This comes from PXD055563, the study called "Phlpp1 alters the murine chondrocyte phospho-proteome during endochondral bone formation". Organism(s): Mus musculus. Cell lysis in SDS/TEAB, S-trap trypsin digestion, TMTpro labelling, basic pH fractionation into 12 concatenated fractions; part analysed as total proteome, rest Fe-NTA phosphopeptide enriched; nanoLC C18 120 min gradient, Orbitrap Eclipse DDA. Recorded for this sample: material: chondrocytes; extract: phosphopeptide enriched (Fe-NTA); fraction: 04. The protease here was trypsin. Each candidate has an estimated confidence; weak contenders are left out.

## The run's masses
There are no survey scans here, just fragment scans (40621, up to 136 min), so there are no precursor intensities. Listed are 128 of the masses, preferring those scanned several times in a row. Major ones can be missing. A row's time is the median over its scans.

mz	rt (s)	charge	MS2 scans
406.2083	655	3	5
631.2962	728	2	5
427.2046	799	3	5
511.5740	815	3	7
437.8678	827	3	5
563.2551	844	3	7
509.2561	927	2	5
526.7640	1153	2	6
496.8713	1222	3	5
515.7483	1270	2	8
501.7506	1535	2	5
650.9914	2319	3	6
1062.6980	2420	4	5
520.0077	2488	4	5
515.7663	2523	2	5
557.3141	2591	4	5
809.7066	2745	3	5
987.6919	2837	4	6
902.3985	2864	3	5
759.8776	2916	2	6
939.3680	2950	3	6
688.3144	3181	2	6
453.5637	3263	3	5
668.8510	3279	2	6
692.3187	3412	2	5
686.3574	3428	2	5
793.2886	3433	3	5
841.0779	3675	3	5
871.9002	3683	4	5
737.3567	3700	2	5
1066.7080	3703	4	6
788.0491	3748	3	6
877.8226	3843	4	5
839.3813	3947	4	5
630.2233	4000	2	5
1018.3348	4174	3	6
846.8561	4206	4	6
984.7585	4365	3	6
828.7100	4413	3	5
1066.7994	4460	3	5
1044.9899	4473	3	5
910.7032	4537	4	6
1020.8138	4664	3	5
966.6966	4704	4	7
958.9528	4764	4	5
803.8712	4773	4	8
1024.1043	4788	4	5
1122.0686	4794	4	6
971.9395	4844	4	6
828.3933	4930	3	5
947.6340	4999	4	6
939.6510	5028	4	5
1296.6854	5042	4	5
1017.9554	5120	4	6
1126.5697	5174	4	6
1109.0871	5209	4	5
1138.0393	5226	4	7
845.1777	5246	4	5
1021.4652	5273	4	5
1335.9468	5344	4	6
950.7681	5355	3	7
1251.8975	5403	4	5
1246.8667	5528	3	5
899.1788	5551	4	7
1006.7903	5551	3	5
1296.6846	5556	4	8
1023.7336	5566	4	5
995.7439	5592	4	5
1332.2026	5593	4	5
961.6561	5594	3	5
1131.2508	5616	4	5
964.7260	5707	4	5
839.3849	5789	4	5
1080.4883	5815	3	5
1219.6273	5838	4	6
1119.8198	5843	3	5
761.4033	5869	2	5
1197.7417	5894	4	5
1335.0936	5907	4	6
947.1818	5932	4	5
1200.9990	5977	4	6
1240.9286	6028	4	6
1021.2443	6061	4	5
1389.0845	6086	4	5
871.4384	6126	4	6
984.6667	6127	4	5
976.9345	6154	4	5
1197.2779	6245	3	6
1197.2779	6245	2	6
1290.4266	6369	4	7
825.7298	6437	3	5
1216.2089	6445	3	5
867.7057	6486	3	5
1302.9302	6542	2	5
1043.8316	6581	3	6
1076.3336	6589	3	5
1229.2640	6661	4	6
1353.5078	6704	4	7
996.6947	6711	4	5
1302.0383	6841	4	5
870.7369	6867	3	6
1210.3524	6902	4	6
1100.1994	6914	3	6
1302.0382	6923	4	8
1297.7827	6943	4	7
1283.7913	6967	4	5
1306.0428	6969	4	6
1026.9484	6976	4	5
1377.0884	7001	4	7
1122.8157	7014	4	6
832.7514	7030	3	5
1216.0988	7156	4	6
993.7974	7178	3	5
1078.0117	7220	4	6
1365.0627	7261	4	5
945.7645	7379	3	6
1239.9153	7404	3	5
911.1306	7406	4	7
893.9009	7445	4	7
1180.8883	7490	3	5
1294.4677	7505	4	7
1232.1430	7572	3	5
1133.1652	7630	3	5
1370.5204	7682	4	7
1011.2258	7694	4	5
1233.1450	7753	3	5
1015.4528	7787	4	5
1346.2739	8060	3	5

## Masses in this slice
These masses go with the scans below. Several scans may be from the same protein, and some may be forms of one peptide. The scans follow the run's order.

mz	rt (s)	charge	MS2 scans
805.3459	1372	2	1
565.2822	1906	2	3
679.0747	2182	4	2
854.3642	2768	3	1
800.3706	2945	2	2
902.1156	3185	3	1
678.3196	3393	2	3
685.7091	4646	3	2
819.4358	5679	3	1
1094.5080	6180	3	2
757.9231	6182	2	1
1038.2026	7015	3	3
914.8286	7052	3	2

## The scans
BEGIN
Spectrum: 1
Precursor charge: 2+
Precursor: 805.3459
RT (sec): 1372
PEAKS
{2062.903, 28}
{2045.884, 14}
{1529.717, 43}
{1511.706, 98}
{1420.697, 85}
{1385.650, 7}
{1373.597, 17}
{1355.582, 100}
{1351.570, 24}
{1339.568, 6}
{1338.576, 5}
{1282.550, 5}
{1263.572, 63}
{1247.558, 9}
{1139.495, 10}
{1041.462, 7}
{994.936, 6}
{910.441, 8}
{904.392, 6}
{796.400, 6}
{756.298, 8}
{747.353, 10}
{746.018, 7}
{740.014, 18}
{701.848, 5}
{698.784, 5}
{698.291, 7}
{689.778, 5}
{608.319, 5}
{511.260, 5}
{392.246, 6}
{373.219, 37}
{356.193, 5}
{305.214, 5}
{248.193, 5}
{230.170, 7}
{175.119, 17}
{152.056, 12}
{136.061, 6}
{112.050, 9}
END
Rank 1: [TMTpro]-SSESTNC[Carbamidomethyl]S[Phospho]PTR (prob. 0.90)
Protein: Histone-lysine N-methyltransferase ASH1L (Ash1l, Q99MY8)
Interpreted peaks: 175.119 (y1), 305.214 (whole tag), 356.193 (y3-17), 373.219 (y3), 392.246 (b1), 608.319 (b3), 796.400 (b5), 904.392 (y8-98), 910.441 (b6), 1139.495 (b8-98)

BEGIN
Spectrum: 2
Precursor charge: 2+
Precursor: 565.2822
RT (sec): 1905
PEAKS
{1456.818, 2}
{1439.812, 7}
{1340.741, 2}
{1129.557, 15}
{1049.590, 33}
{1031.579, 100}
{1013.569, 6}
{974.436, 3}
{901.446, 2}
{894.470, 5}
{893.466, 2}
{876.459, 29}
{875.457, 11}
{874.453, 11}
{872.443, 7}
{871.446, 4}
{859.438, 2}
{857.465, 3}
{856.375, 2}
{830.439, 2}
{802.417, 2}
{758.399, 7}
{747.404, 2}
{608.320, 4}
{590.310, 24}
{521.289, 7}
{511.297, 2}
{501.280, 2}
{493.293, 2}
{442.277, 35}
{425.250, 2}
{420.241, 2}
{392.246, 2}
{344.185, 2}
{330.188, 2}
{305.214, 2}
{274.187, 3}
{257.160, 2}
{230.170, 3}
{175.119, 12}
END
Rank 1: [TMTpro]-SES[Phospho]PAVR (prob. 0.99)
Protein: DNA (cytosine-5)-methyltransferase 3B (Dnmt3b, O88509)
Interpreted peaks: 175.119 (y1), 257.160 (y2-17), 274.187 (y2), 305.214 (whole tag), 392.246 (b1), 425.250 (y4-17), 442.277 (y4), 493.293 (a2), 511.297 (y5-98), 521.289 (b2), 590.310 (b3-98), 758.399 (b5-98), 856.375 (b5), 857.465 (b6-98), 1129.557 (parent)

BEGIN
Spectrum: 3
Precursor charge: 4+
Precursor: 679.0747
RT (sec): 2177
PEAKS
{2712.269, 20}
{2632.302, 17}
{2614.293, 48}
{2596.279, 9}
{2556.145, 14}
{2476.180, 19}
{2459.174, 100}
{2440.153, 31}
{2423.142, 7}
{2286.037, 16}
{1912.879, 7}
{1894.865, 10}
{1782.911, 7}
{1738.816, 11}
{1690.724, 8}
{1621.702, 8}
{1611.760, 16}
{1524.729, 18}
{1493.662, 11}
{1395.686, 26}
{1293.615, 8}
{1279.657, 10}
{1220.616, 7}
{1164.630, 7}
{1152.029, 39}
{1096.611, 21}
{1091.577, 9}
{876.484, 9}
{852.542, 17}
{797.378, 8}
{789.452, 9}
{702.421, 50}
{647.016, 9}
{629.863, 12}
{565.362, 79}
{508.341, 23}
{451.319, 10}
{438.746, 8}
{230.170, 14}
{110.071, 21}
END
Rank 1: [TMTpro]-K[TMTpro]DEDS[Phospho]DDESQSSHGGK[TMTpro] (prob. 0.99)
Protein: E3 UFM1-protein ligase 1 (Ufl1, Q8CCJ3)
Interpreted peaks: 110.071 (imm(H)), 438.746 (y6^2), 451.319 (y1), 508.341 (y2), 565.362 (y3), 702.421 (y4), 789.452 (y5), 852.542 (b2), 876.484 (y6), 1091.577 (y8), 1096.611 (b4), 1220.616 (y9), 1395.686 (b7-98), 1493.662 (b7), 1524.729 (b8-98), 1611.760 (b9-98)

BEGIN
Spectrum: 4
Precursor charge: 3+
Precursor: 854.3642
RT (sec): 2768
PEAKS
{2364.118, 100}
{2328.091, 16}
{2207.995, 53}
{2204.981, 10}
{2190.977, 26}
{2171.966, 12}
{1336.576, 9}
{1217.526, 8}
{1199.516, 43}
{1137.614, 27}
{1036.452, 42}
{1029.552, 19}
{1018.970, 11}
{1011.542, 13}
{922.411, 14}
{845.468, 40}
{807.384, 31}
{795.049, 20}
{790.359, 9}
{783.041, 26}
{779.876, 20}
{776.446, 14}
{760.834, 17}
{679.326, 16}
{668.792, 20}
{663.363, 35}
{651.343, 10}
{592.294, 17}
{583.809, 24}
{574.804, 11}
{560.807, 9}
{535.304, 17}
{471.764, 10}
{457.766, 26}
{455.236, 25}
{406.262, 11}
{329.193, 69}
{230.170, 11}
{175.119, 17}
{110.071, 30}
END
Rank 1: [TMTpro]-TEQLS[Phospho]PSHYNDQSHGS[Phospho]PGR (prob. 0.99)
Protein: Transcription factor SOX-8 (Sox8, Q04886)
Interpreted peaks: 110.071 (imm(H)), 175.119 (y1), 329.193 (y3), 406.262 (b1), 455.236 (y5-98), 535.304 (b2), 583.809 (b8-98^2), 592.294 (y6-98), 663.363 (b3), 668.792 (y12-98^2), 679.326 (y7-98), 760.834 (y14-98^2), 776.446 (b4), 779.876 (b11-98^2), 807.384 (y8-98), 845.468 (b5-98), 922.411 (y9-98), 1029.552 (b7-98), 1036.452 (y10-98), 1199.516 (y11-98), 1336.576 (y12-98)

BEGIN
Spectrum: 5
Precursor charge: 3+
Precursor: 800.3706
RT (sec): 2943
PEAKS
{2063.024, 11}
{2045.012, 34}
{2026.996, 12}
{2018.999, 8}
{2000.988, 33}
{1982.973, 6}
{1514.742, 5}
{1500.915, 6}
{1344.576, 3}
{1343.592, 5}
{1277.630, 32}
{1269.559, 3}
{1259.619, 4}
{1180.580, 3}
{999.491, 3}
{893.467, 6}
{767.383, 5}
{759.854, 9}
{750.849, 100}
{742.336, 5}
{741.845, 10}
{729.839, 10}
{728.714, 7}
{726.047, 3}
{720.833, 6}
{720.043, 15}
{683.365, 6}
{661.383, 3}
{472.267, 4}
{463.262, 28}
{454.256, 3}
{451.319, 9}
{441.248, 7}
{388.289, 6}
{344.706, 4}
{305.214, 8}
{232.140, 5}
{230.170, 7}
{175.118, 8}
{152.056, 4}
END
Rank 1: not identified

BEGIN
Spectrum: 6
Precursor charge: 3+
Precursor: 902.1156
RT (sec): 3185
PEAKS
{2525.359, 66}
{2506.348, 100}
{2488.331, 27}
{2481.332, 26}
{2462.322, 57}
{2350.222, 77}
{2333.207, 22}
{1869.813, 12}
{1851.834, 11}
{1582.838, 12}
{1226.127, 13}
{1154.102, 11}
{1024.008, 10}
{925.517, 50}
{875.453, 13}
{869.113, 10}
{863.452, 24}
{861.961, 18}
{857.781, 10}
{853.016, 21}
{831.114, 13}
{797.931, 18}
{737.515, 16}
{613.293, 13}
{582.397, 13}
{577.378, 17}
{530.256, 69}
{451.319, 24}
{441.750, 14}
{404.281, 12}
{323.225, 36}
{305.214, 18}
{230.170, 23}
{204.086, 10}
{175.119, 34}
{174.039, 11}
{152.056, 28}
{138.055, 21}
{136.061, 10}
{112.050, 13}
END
Rank 1: [TMTpro]-K[TMTpro]PEESSQEAQLAST[Phospho]PEER (prob. 0.85)
Protein: Histone-lysine N-methyltransferase ASH1L (Ash1l, Q99MY8)
Interpreted peaks: 175.119 (y1), 305.214 (whole tag), 530.256 (y4), 613.293 (y5-98), 737.515 (b1), 797.931 (b9^2), 861.961 (b10^2)

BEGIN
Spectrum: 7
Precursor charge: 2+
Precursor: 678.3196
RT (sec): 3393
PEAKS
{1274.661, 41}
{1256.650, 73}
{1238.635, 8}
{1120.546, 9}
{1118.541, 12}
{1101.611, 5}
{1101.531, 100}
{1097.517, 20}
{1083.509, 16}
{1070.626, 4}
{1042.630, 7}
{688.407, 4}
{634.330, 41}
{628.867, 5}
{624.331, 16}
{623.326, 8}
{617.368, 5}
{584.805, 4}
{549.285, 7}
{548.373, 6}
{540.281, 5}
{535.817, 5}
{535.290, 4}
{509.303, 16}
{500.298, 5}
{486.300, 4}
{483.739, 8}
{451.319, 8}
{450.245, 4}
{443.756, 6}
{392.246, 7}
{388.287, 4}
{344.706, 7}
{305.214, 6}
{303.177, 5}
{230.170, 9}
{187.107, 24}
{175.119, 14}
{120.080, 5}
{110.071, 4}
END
Rank 1: [TMTpro]-SYS[Phospho]PSFQR (prob. 0.98)
Protein: Rho GTPase-activating protein 23 (Arhgap23, Q69ZH9)
Interpreted peaks: 120.080 (imm(F)), 175.119 (y1), 303.177 (y2), 305.214 (whole tag), 392.246 (b1), 450.245 (y3), 624.331 (b3-98), 634.330 (y5)

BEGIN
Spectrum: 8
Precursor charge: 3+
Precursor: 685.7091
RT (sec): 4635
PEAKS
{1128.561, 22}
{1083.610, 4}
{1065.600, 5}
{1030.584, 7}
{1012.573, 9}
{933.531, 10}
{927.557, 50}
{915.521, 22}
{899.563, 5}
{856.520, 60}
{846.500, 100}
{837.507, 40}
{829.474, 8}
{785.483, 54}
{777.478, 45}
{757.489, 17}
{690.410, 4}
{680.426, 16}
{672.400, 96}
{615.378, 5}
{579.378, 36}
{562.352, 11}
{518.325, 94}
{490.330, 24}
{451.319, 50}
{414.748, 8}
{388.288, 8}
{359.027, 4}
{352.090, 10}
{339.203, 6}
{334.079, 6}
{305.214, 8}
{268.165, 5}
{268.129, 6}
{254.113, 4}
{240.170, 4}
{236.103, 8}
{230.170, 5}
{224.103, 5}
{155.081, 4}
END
Rank 1: [TMTpro]-NVPGLAAPSS[Phospho]PTQK[TMTpro] (prob. 0.90); [TMTpro]-NVPGLAAPS[Phospho]SPTQK[TMTpro] (prob. 0.05)
The fragments leave the site open.
Protein: Serine/threonine-protein phosphatase 6 regulatory subunit 2 (Ppp6r2, Q8R3Q2)
Interpreted peaks for the leading candidate: 155.081 (internal PG), 268.165 (internal PGL), 305.214 (whole tag), 334.079 (internal PSS[Phospho]-18), 339.203 (internal PGLA), 352.090 (internal PSS[Phospho]), 451.319 (y1), 490.330 (a2), 518.325 (b2), 562.352 (y2-17), 579.378 (y2), 615.378 (b3), 672.400 (b4), 680.426 (y3), 757.489 (a5), 777.478 (y4), 785.483 (b5), 846.500 (y5-98), 856.520 (b6), 899.563 (a7), 927.557 (b7), 933.531 (y6-98), 1030.584 (y7-98), 1128.561 (y7)

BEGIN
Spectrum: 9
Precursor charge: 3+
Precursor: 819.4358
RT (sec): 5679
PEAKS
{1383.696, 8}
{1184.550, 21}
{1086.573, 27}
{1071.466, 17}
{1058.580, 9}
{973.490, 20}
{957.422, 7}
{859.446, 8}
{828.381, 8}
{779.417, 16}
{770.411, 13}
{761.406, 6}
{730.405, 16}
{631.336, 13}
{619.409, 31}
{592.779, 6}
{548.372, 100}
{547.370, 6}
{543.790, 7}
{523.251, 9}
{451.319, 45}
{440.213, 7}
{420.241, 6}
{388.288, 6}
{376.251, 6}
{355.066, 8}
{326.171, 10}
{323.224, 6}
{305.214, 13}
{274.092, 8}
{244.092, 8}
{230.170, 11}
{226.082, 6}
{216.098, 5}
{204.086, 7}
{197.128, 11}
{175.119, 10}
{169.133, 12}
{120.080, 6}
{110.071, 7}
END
Rank 1: [TMTpro]-AGS[Phospho]EVENLPVENTLAPK[TMTpro] (prob. 0.99)
Protein: Trimethylguanosine synthase (Tgs1, Q923W1)
Interpreted peaks: 169.133 (internal PV-28), 197.128 (internal PV), 216.098 (internal NT), 226.082 (internal EN-18), 244.092 (internal EN), 305.214 (whole tag), 326.171 (internal PVE), 376.251 (b1), 440.213 (internal PVEN), 451.319 (y1), 548.372 (y2), 619.409 (y3), 631.336 (b4-98), 730.405 (b5-98), 828.381 (b5), 859.446 (b6-98), 957.422 (b6), 973.490 (b7-98), 1071.466 (b7), 1086.573 (b8-98), 1184.550 (b8)

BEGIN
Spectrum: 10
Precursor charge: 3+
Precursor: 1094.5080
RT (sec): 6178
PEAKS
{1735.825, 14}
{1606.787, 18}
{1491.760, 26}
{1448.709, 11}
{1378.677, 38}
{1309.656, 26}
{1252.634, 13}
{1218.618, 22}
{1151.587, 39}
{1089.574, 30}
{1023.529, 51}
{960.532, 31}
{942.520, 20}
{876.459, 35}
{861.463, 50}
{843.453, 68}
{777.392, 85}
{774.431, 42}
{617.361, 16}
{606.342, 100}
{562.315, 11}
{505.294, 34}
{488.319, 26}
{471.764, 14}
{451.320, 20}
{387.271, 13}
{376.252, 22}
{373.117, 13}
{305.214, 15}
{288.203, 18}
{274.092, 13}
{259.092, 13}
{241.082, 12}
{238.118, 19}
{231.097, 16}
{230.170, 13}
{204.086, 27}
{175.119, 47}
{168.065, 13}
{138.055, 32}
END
Rank 1: [TMTpro]-AETPASVEETEEDLS[Phospho]GTQFVC[Carbamidomethyl]ETVIR (prob. 0.99)
Protein: Next to BRCA1 gene 1 protein (Nbr1, P97432)
Interpreted peaks: 175.119 (y1), 231.097 (internal ET), 241.082 (internal EE-18), 259.092 (internal EE), 288.203 (y2), 305.214 (whole tag), 376.252 (b1), 387.271 (y3), 488.319 (y4), 505.294 (b2), 606.342 (b3), 617.361 (y5), 774.431 (b5), 777.392 (y6), 843.453 (b6-18), 861.463 (b6), 876.459 (y7), 942.520 (b7-18), 960.532 (b7), 1023.529 (y8), 1089.574 (b8), 1151.587 (y9), 1218.618 (b9), 1252.634 (y10), 1309.656 (y11), 1378.677 (y12-98), 1448.709 (b11), 1491.760 (y13-98), 1606.787 (y14-98), 1735.825 (y15-98)

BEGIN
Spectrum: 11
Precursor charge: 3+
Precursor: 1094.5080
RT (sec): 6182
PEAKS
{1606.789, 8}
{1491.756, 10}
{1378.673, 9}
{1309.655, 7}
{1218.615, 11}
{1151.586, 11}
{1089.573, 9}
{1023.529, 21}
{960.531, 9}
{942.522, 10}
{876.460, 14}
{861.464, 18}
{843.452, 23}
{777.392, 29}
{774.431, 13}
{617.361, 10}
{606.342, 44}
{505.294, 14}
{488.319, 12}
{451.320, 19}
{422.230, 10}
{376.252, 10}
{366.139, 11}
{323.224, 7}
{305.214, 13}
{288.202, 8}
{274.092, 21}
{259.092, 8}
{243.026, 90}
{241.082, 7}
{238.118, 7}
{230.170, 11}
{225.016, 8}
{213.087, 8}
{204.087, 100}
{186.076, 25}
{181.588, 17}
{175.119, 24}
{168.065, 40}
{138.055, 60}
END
The same precursor as scan 10 and at about the same time. Recurring here: scan 10's y2, y4, y5, y6, y7, y8, y9 and y11.
Rank 1: [TMTpro]-AETPASVEETEEDLS[Phospho]GTQFVC[Carbamidomethyl]ETVIR (prob. 0.95)
Protein: Next to BRCA1 gene 1 protein (Nbr1, P97432)
Interpreted peaks: 175.119 (y1), 241.082 (internal EE-18), 259.092 (internal EE), 288.202 (y2), 305.214 (whole tag), 376.252 (b1), 488.319 (y4), 505.294 (b2), 606.342 (b3), 617.361 (y5), 774.431 (b5), 777.392 (y6), 843.452 (b6-18), 861.464 (b6), 876.460 (y7), 942.522 (b7-18), 960.531 (b7), 1023.529 (y8), 1089.573 (b8), 1151.586 (y9), 1218.615 (b9), 1309.655 (y11), 1378.673 (y12-98), 1491.756 (y13-98), 1606.789 (y14-98)

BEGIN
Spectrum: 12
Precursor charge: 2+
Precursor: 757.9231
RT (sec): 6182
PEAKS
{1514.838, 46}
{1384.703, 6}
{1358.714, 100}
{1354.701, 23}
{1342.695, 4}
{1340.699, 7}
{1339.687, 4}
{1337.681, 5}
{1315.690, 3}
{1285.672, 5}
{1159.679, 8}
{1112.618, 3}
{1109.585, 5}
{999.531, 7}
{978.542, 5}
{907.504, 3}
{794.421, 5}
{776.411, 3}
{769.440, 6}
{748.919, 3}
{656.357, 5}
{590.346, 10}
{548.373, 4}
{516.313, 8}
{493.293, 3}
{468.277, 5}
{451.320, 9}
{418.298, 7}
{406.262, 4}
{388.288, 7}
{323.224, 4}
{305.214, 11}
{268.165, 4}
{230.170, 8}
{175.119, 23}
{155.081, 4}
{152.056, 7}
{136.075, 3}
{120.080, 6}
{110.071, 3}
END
Rank 1: [TMTpro]-TSYLTELIDR (prob. 0.99)
Protein: Serine/threonine-protein kinase 26 (Stk26, Q99JT2) (or a close relative)
Interpreted peaks: 136.075 (imm(Y)), 175.119 (y1), 305.214 (whole tag), 406.262 (b1), 493.293 (b2), 516.313 (y4), 656.357 (b3), 748.919 (parent-18^2), 769.440 (b4), 999.531 (b6), 1109.585 (y9), 1112.618 (b7), 1514.838 (parent)

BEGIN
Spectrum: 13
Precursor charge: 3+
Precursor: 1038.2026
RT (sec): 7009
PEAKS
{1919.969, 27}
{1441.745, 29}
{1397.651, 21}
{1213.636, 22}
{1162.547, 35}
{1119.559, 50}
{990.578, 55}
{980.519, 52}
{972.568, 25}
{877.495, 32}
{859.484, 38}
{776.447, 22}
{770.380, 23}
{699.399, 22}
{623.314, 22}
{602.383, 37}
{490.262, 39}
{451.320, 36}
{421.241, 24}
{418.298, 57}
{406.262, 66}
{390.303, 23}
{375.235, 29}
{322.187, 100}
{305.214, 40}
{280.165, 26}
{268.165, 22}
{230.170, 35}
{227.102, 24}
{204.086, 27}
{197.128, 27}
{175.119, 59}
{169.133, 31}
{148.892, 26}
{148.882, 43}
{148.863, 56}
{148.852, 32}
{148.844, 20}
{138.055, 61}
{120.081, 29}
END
Rank 1: [TMTpro]-TPVSSTLPVATQSPTPPS[Phospho]PLFSVDFR (prob. 0.60); [TMTpro]-TPVSSTLPVATQSPT[Phospho]PPSPLFSVDFR (prob. 0.15); [TMTpro]-TPVSSTLPVATQS[Phospho]PTPPSPLFSVDFR (prob. 0.10)
The fragments leave the site open.
Protein: Roquin-2 (Rc3h2, P0C090)
Interpreted peaks for the leading candidate: 120.081 (imm(F)), 169.133 (internal PV-28), 175.119 (y1), 197.128 (internal PV), 268.165 (internal PVA), 305.214 (whole tag), 322.187 (y2), 406.262 (b1), 602.383 (b3), 623.314 (y5), 770.380 (y6), 776.447 (b5), 859.484 (b6-18), 877.495 (b6), 972.568 (b7-18), 980.519 (y8), 990.578 (b7), 1441.745 (y13-98)

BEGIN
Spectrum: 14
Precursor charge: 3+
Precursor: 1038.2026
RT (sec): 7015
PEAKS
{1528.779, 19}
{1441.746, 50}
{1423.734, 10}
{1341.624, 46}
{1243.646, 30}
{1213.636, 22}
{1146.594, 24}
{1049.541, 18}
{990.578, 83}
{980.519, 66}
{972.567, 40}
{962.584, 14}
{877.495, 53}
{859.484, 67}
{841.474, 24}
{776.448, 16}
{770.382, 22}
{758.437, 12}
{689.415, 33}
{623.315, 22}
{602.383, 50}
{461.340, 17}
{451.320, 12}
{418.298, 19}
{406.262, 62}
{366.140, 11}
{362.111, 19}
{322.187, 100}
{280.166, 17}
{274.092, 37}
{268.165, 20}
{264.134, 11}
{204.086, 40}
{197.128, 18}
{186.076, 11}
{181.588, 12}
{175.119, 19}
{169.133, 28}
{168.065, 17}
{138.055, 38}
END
Rank 1: [TMTpro]-TPVSSTLPVATQSPTPPS[Phospho]PLFSVDFR (prob. 0.99)
Protein: Roquin-2 (Rc3h2, P0C090)
Interpreted peaks: 169.133 (internal PV-28), 175.119 (y1), 197.128 (internal PV), 268.165 (internal PVA), 322.187 (y2), 362.111 (internal PPS[Phospho]), 406.262 (b1), 602.383 (b3), 623.315 (y5), 689.415 (b4), 758.437 (b5-18), 770.382 (y6), 776.448 (b5), 859.484 (b6-18), 877.495 (b6), 962.584 (a7), 972.567 (b7-18), 980.519 (y8), 990.578 (b7), 1049.541 (y9-98), 1146.594 (y10-98), 1243.646 (y11-98), 1341.624 (y11), 1441.746 (y13-98), 1528.779 (y14-98)

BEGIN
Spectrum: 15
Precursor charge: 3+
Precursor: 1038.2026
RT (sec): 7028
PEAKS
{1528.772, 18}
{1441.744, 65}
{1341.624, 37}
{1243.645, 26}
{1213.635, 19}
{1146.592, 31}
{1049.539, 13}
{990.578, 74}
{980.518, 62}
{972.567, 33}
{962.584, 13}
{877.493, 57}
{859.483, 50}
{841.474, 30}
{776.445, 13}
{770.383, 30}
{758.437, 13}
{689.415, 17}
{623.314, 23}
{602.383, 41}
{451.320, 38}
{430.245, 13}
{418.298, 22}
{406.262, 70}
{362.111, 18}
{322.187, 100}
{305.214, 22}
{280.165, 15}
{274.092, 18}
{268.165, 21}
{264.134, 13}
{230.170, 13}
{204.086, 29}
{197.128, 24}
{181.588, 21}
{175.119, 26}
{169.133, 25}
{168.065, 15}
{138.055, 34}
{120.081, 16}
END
The same precursor as scan 14 and at about the same time. The peaks in common include scan 14's b6, b7, y1, y2, y5, y6, y8 and y11.
Rank 1: [TMTpro]-TPVSSTLPVATQSPTPPS[Phospho]PLFSVDFR (prob. 0.99)
Protein: Roquin-2 (Rc3h2, P0C090)
Interpreted peaks: 120.081 (imm(F)), 169.133 (internal PV-28), 175.119 (y1), 197.128 (internal PV), 268.165 (internal PVA), 305.214 (whole tag), 322.187 (y2), 362.111 (internal PPS[Phospho]), 406.262 (b1), 602.383 (b3), 623.314 (y5), 689.415 (b4), 758.437 (b5-18), 770.383 (y6), 776.445 (b5), 859.483 (b6-18), 877.493 (b6), 962.584 (a7), 972.567 (b7-18), 980.518 (y8), 990.578 (b7), 1049.539 (y9-98), 1146.592 (y10-98), 1243.645 (y11-98), 1341.624 (y11), 1441.744 (y13-98), 1528.772 (y14-98)

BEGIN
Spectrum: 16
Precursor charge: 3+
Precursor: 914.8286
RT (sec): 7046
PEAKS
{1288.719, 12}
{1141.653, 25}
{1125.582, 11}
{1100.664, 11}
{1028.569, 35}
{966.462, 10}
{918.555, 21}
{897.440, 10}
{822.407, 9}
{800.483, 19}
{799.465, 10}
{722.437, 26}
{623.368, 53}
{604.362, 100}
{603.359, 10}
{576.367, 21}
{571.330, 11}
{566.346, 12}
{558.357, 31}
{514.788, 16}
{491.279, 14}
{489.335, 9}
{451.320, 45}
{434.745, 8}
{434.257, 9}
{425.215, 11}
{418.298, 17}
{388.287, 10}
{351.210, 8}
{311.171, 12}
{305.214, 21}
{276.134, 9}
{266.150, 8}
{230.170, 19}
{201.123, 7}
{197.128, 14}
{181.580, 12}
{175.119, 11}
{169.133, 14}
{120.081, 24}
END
Rank 1: [TMTpro]-EGLPVNNIFQQIS[Phospho]PVVGDK[TMTpro] (prob. 0.99)
Protein: Mediator of RNA polymerase II transcription subunit 16 (Med16, Q6PGF3)
Interpreted peaks: 120.081 (imm(F)), 169.133 (internal PV-28), 197.128 (internal PV), 276.134 (internal FQ), 305.214 (whole tag), 311.171 (internal PVN), 425.215 (internal PVNN), 434.257 (b1), 451.320 (y1), 491.279 (b2), 566.346 (y2), 576.367 (a3), 604.362 (b3), 623.368 (y3), 722.437 (y4), 800.483 (b5), 918.555 (y6), 1028.569 (b7), 1100.664 (y8-98), 1141.653 (b8), 1288.719 (b9)

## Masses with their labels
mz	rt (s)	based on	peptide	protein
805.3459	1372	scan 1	[TMTpro]-SSESTNC[Carbamidomethyl]S[Phospho]PTR	Ash1l
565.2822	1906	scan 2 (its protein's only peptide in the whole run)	[TMTpro]-SES[Phospho]PAVR	Dnmt3b (rests on one peptide)
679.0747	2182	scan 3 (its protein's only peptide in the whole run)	[TMTpro]-K[TMTpro]DEDS[Phospho]DDESQSSHGGK[TMTpro]	Ufl1 (rests on one peptide)
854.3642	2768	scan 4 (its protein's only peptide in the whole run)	[TMTpro]-TEQLS[Phospho]PSHYNDQSHGS[Phospho]PGR	Sox8 (rests on one peptide)
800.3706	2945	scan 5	no label	-
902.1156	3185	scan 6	[TMTpro]-K[TMTpro]PEESSQEAQLAST[Phospho]PEER	Ash1l
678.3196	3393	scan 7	[TMTpro]-SYS[Phospho]PSFQR	Arhgap23
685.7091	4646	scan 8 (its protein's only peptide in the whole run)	[TMTpro]-NVPGLAAPSS[Phospho]PTQK[TMTpro] (site uncertain)	Ppp6r2 (rests on one peptide)
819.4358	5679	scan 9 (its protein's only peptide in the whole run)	[TMTpro]-AGS[Phospho]EVENLPVENTLAPK[TMTpro]	Tgs1 (rests on one peptide)
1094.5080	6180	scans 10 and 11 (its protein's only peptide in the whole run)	[TMTpro]-AETPASVEETEEDLS[Phospho]GTQFVC[Carbamidomethyl]ETVIR	Nbr1 (rests on one peptide)
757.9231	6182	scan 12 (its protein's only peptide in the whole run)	[TMTpro]-TSYLTELIDR	Stk26 (or a close relative) (rests on one peptide)
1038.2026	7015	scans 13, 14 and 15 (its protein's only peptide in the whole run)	[TMTpro]-TPVSSTLPVATQSPTPPS[Phospho]PLFSVDFR	Rc3h2 (rests on one peptide)
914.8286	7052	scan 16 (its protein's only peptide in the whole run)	[TMTpro]-EGLPVNNIFQQIS[Phospho]PVVGDK[TMTpro]	Med16 (rests on one peptide)

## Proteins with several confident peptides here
- Scans 1 and 6: 2 peptides of Histone-lysine N-methyltransferase ASH1L (Ash1l, Q99MY8). These scans cover residues 1671-1681 and 2888-2905 of its 2958 residues.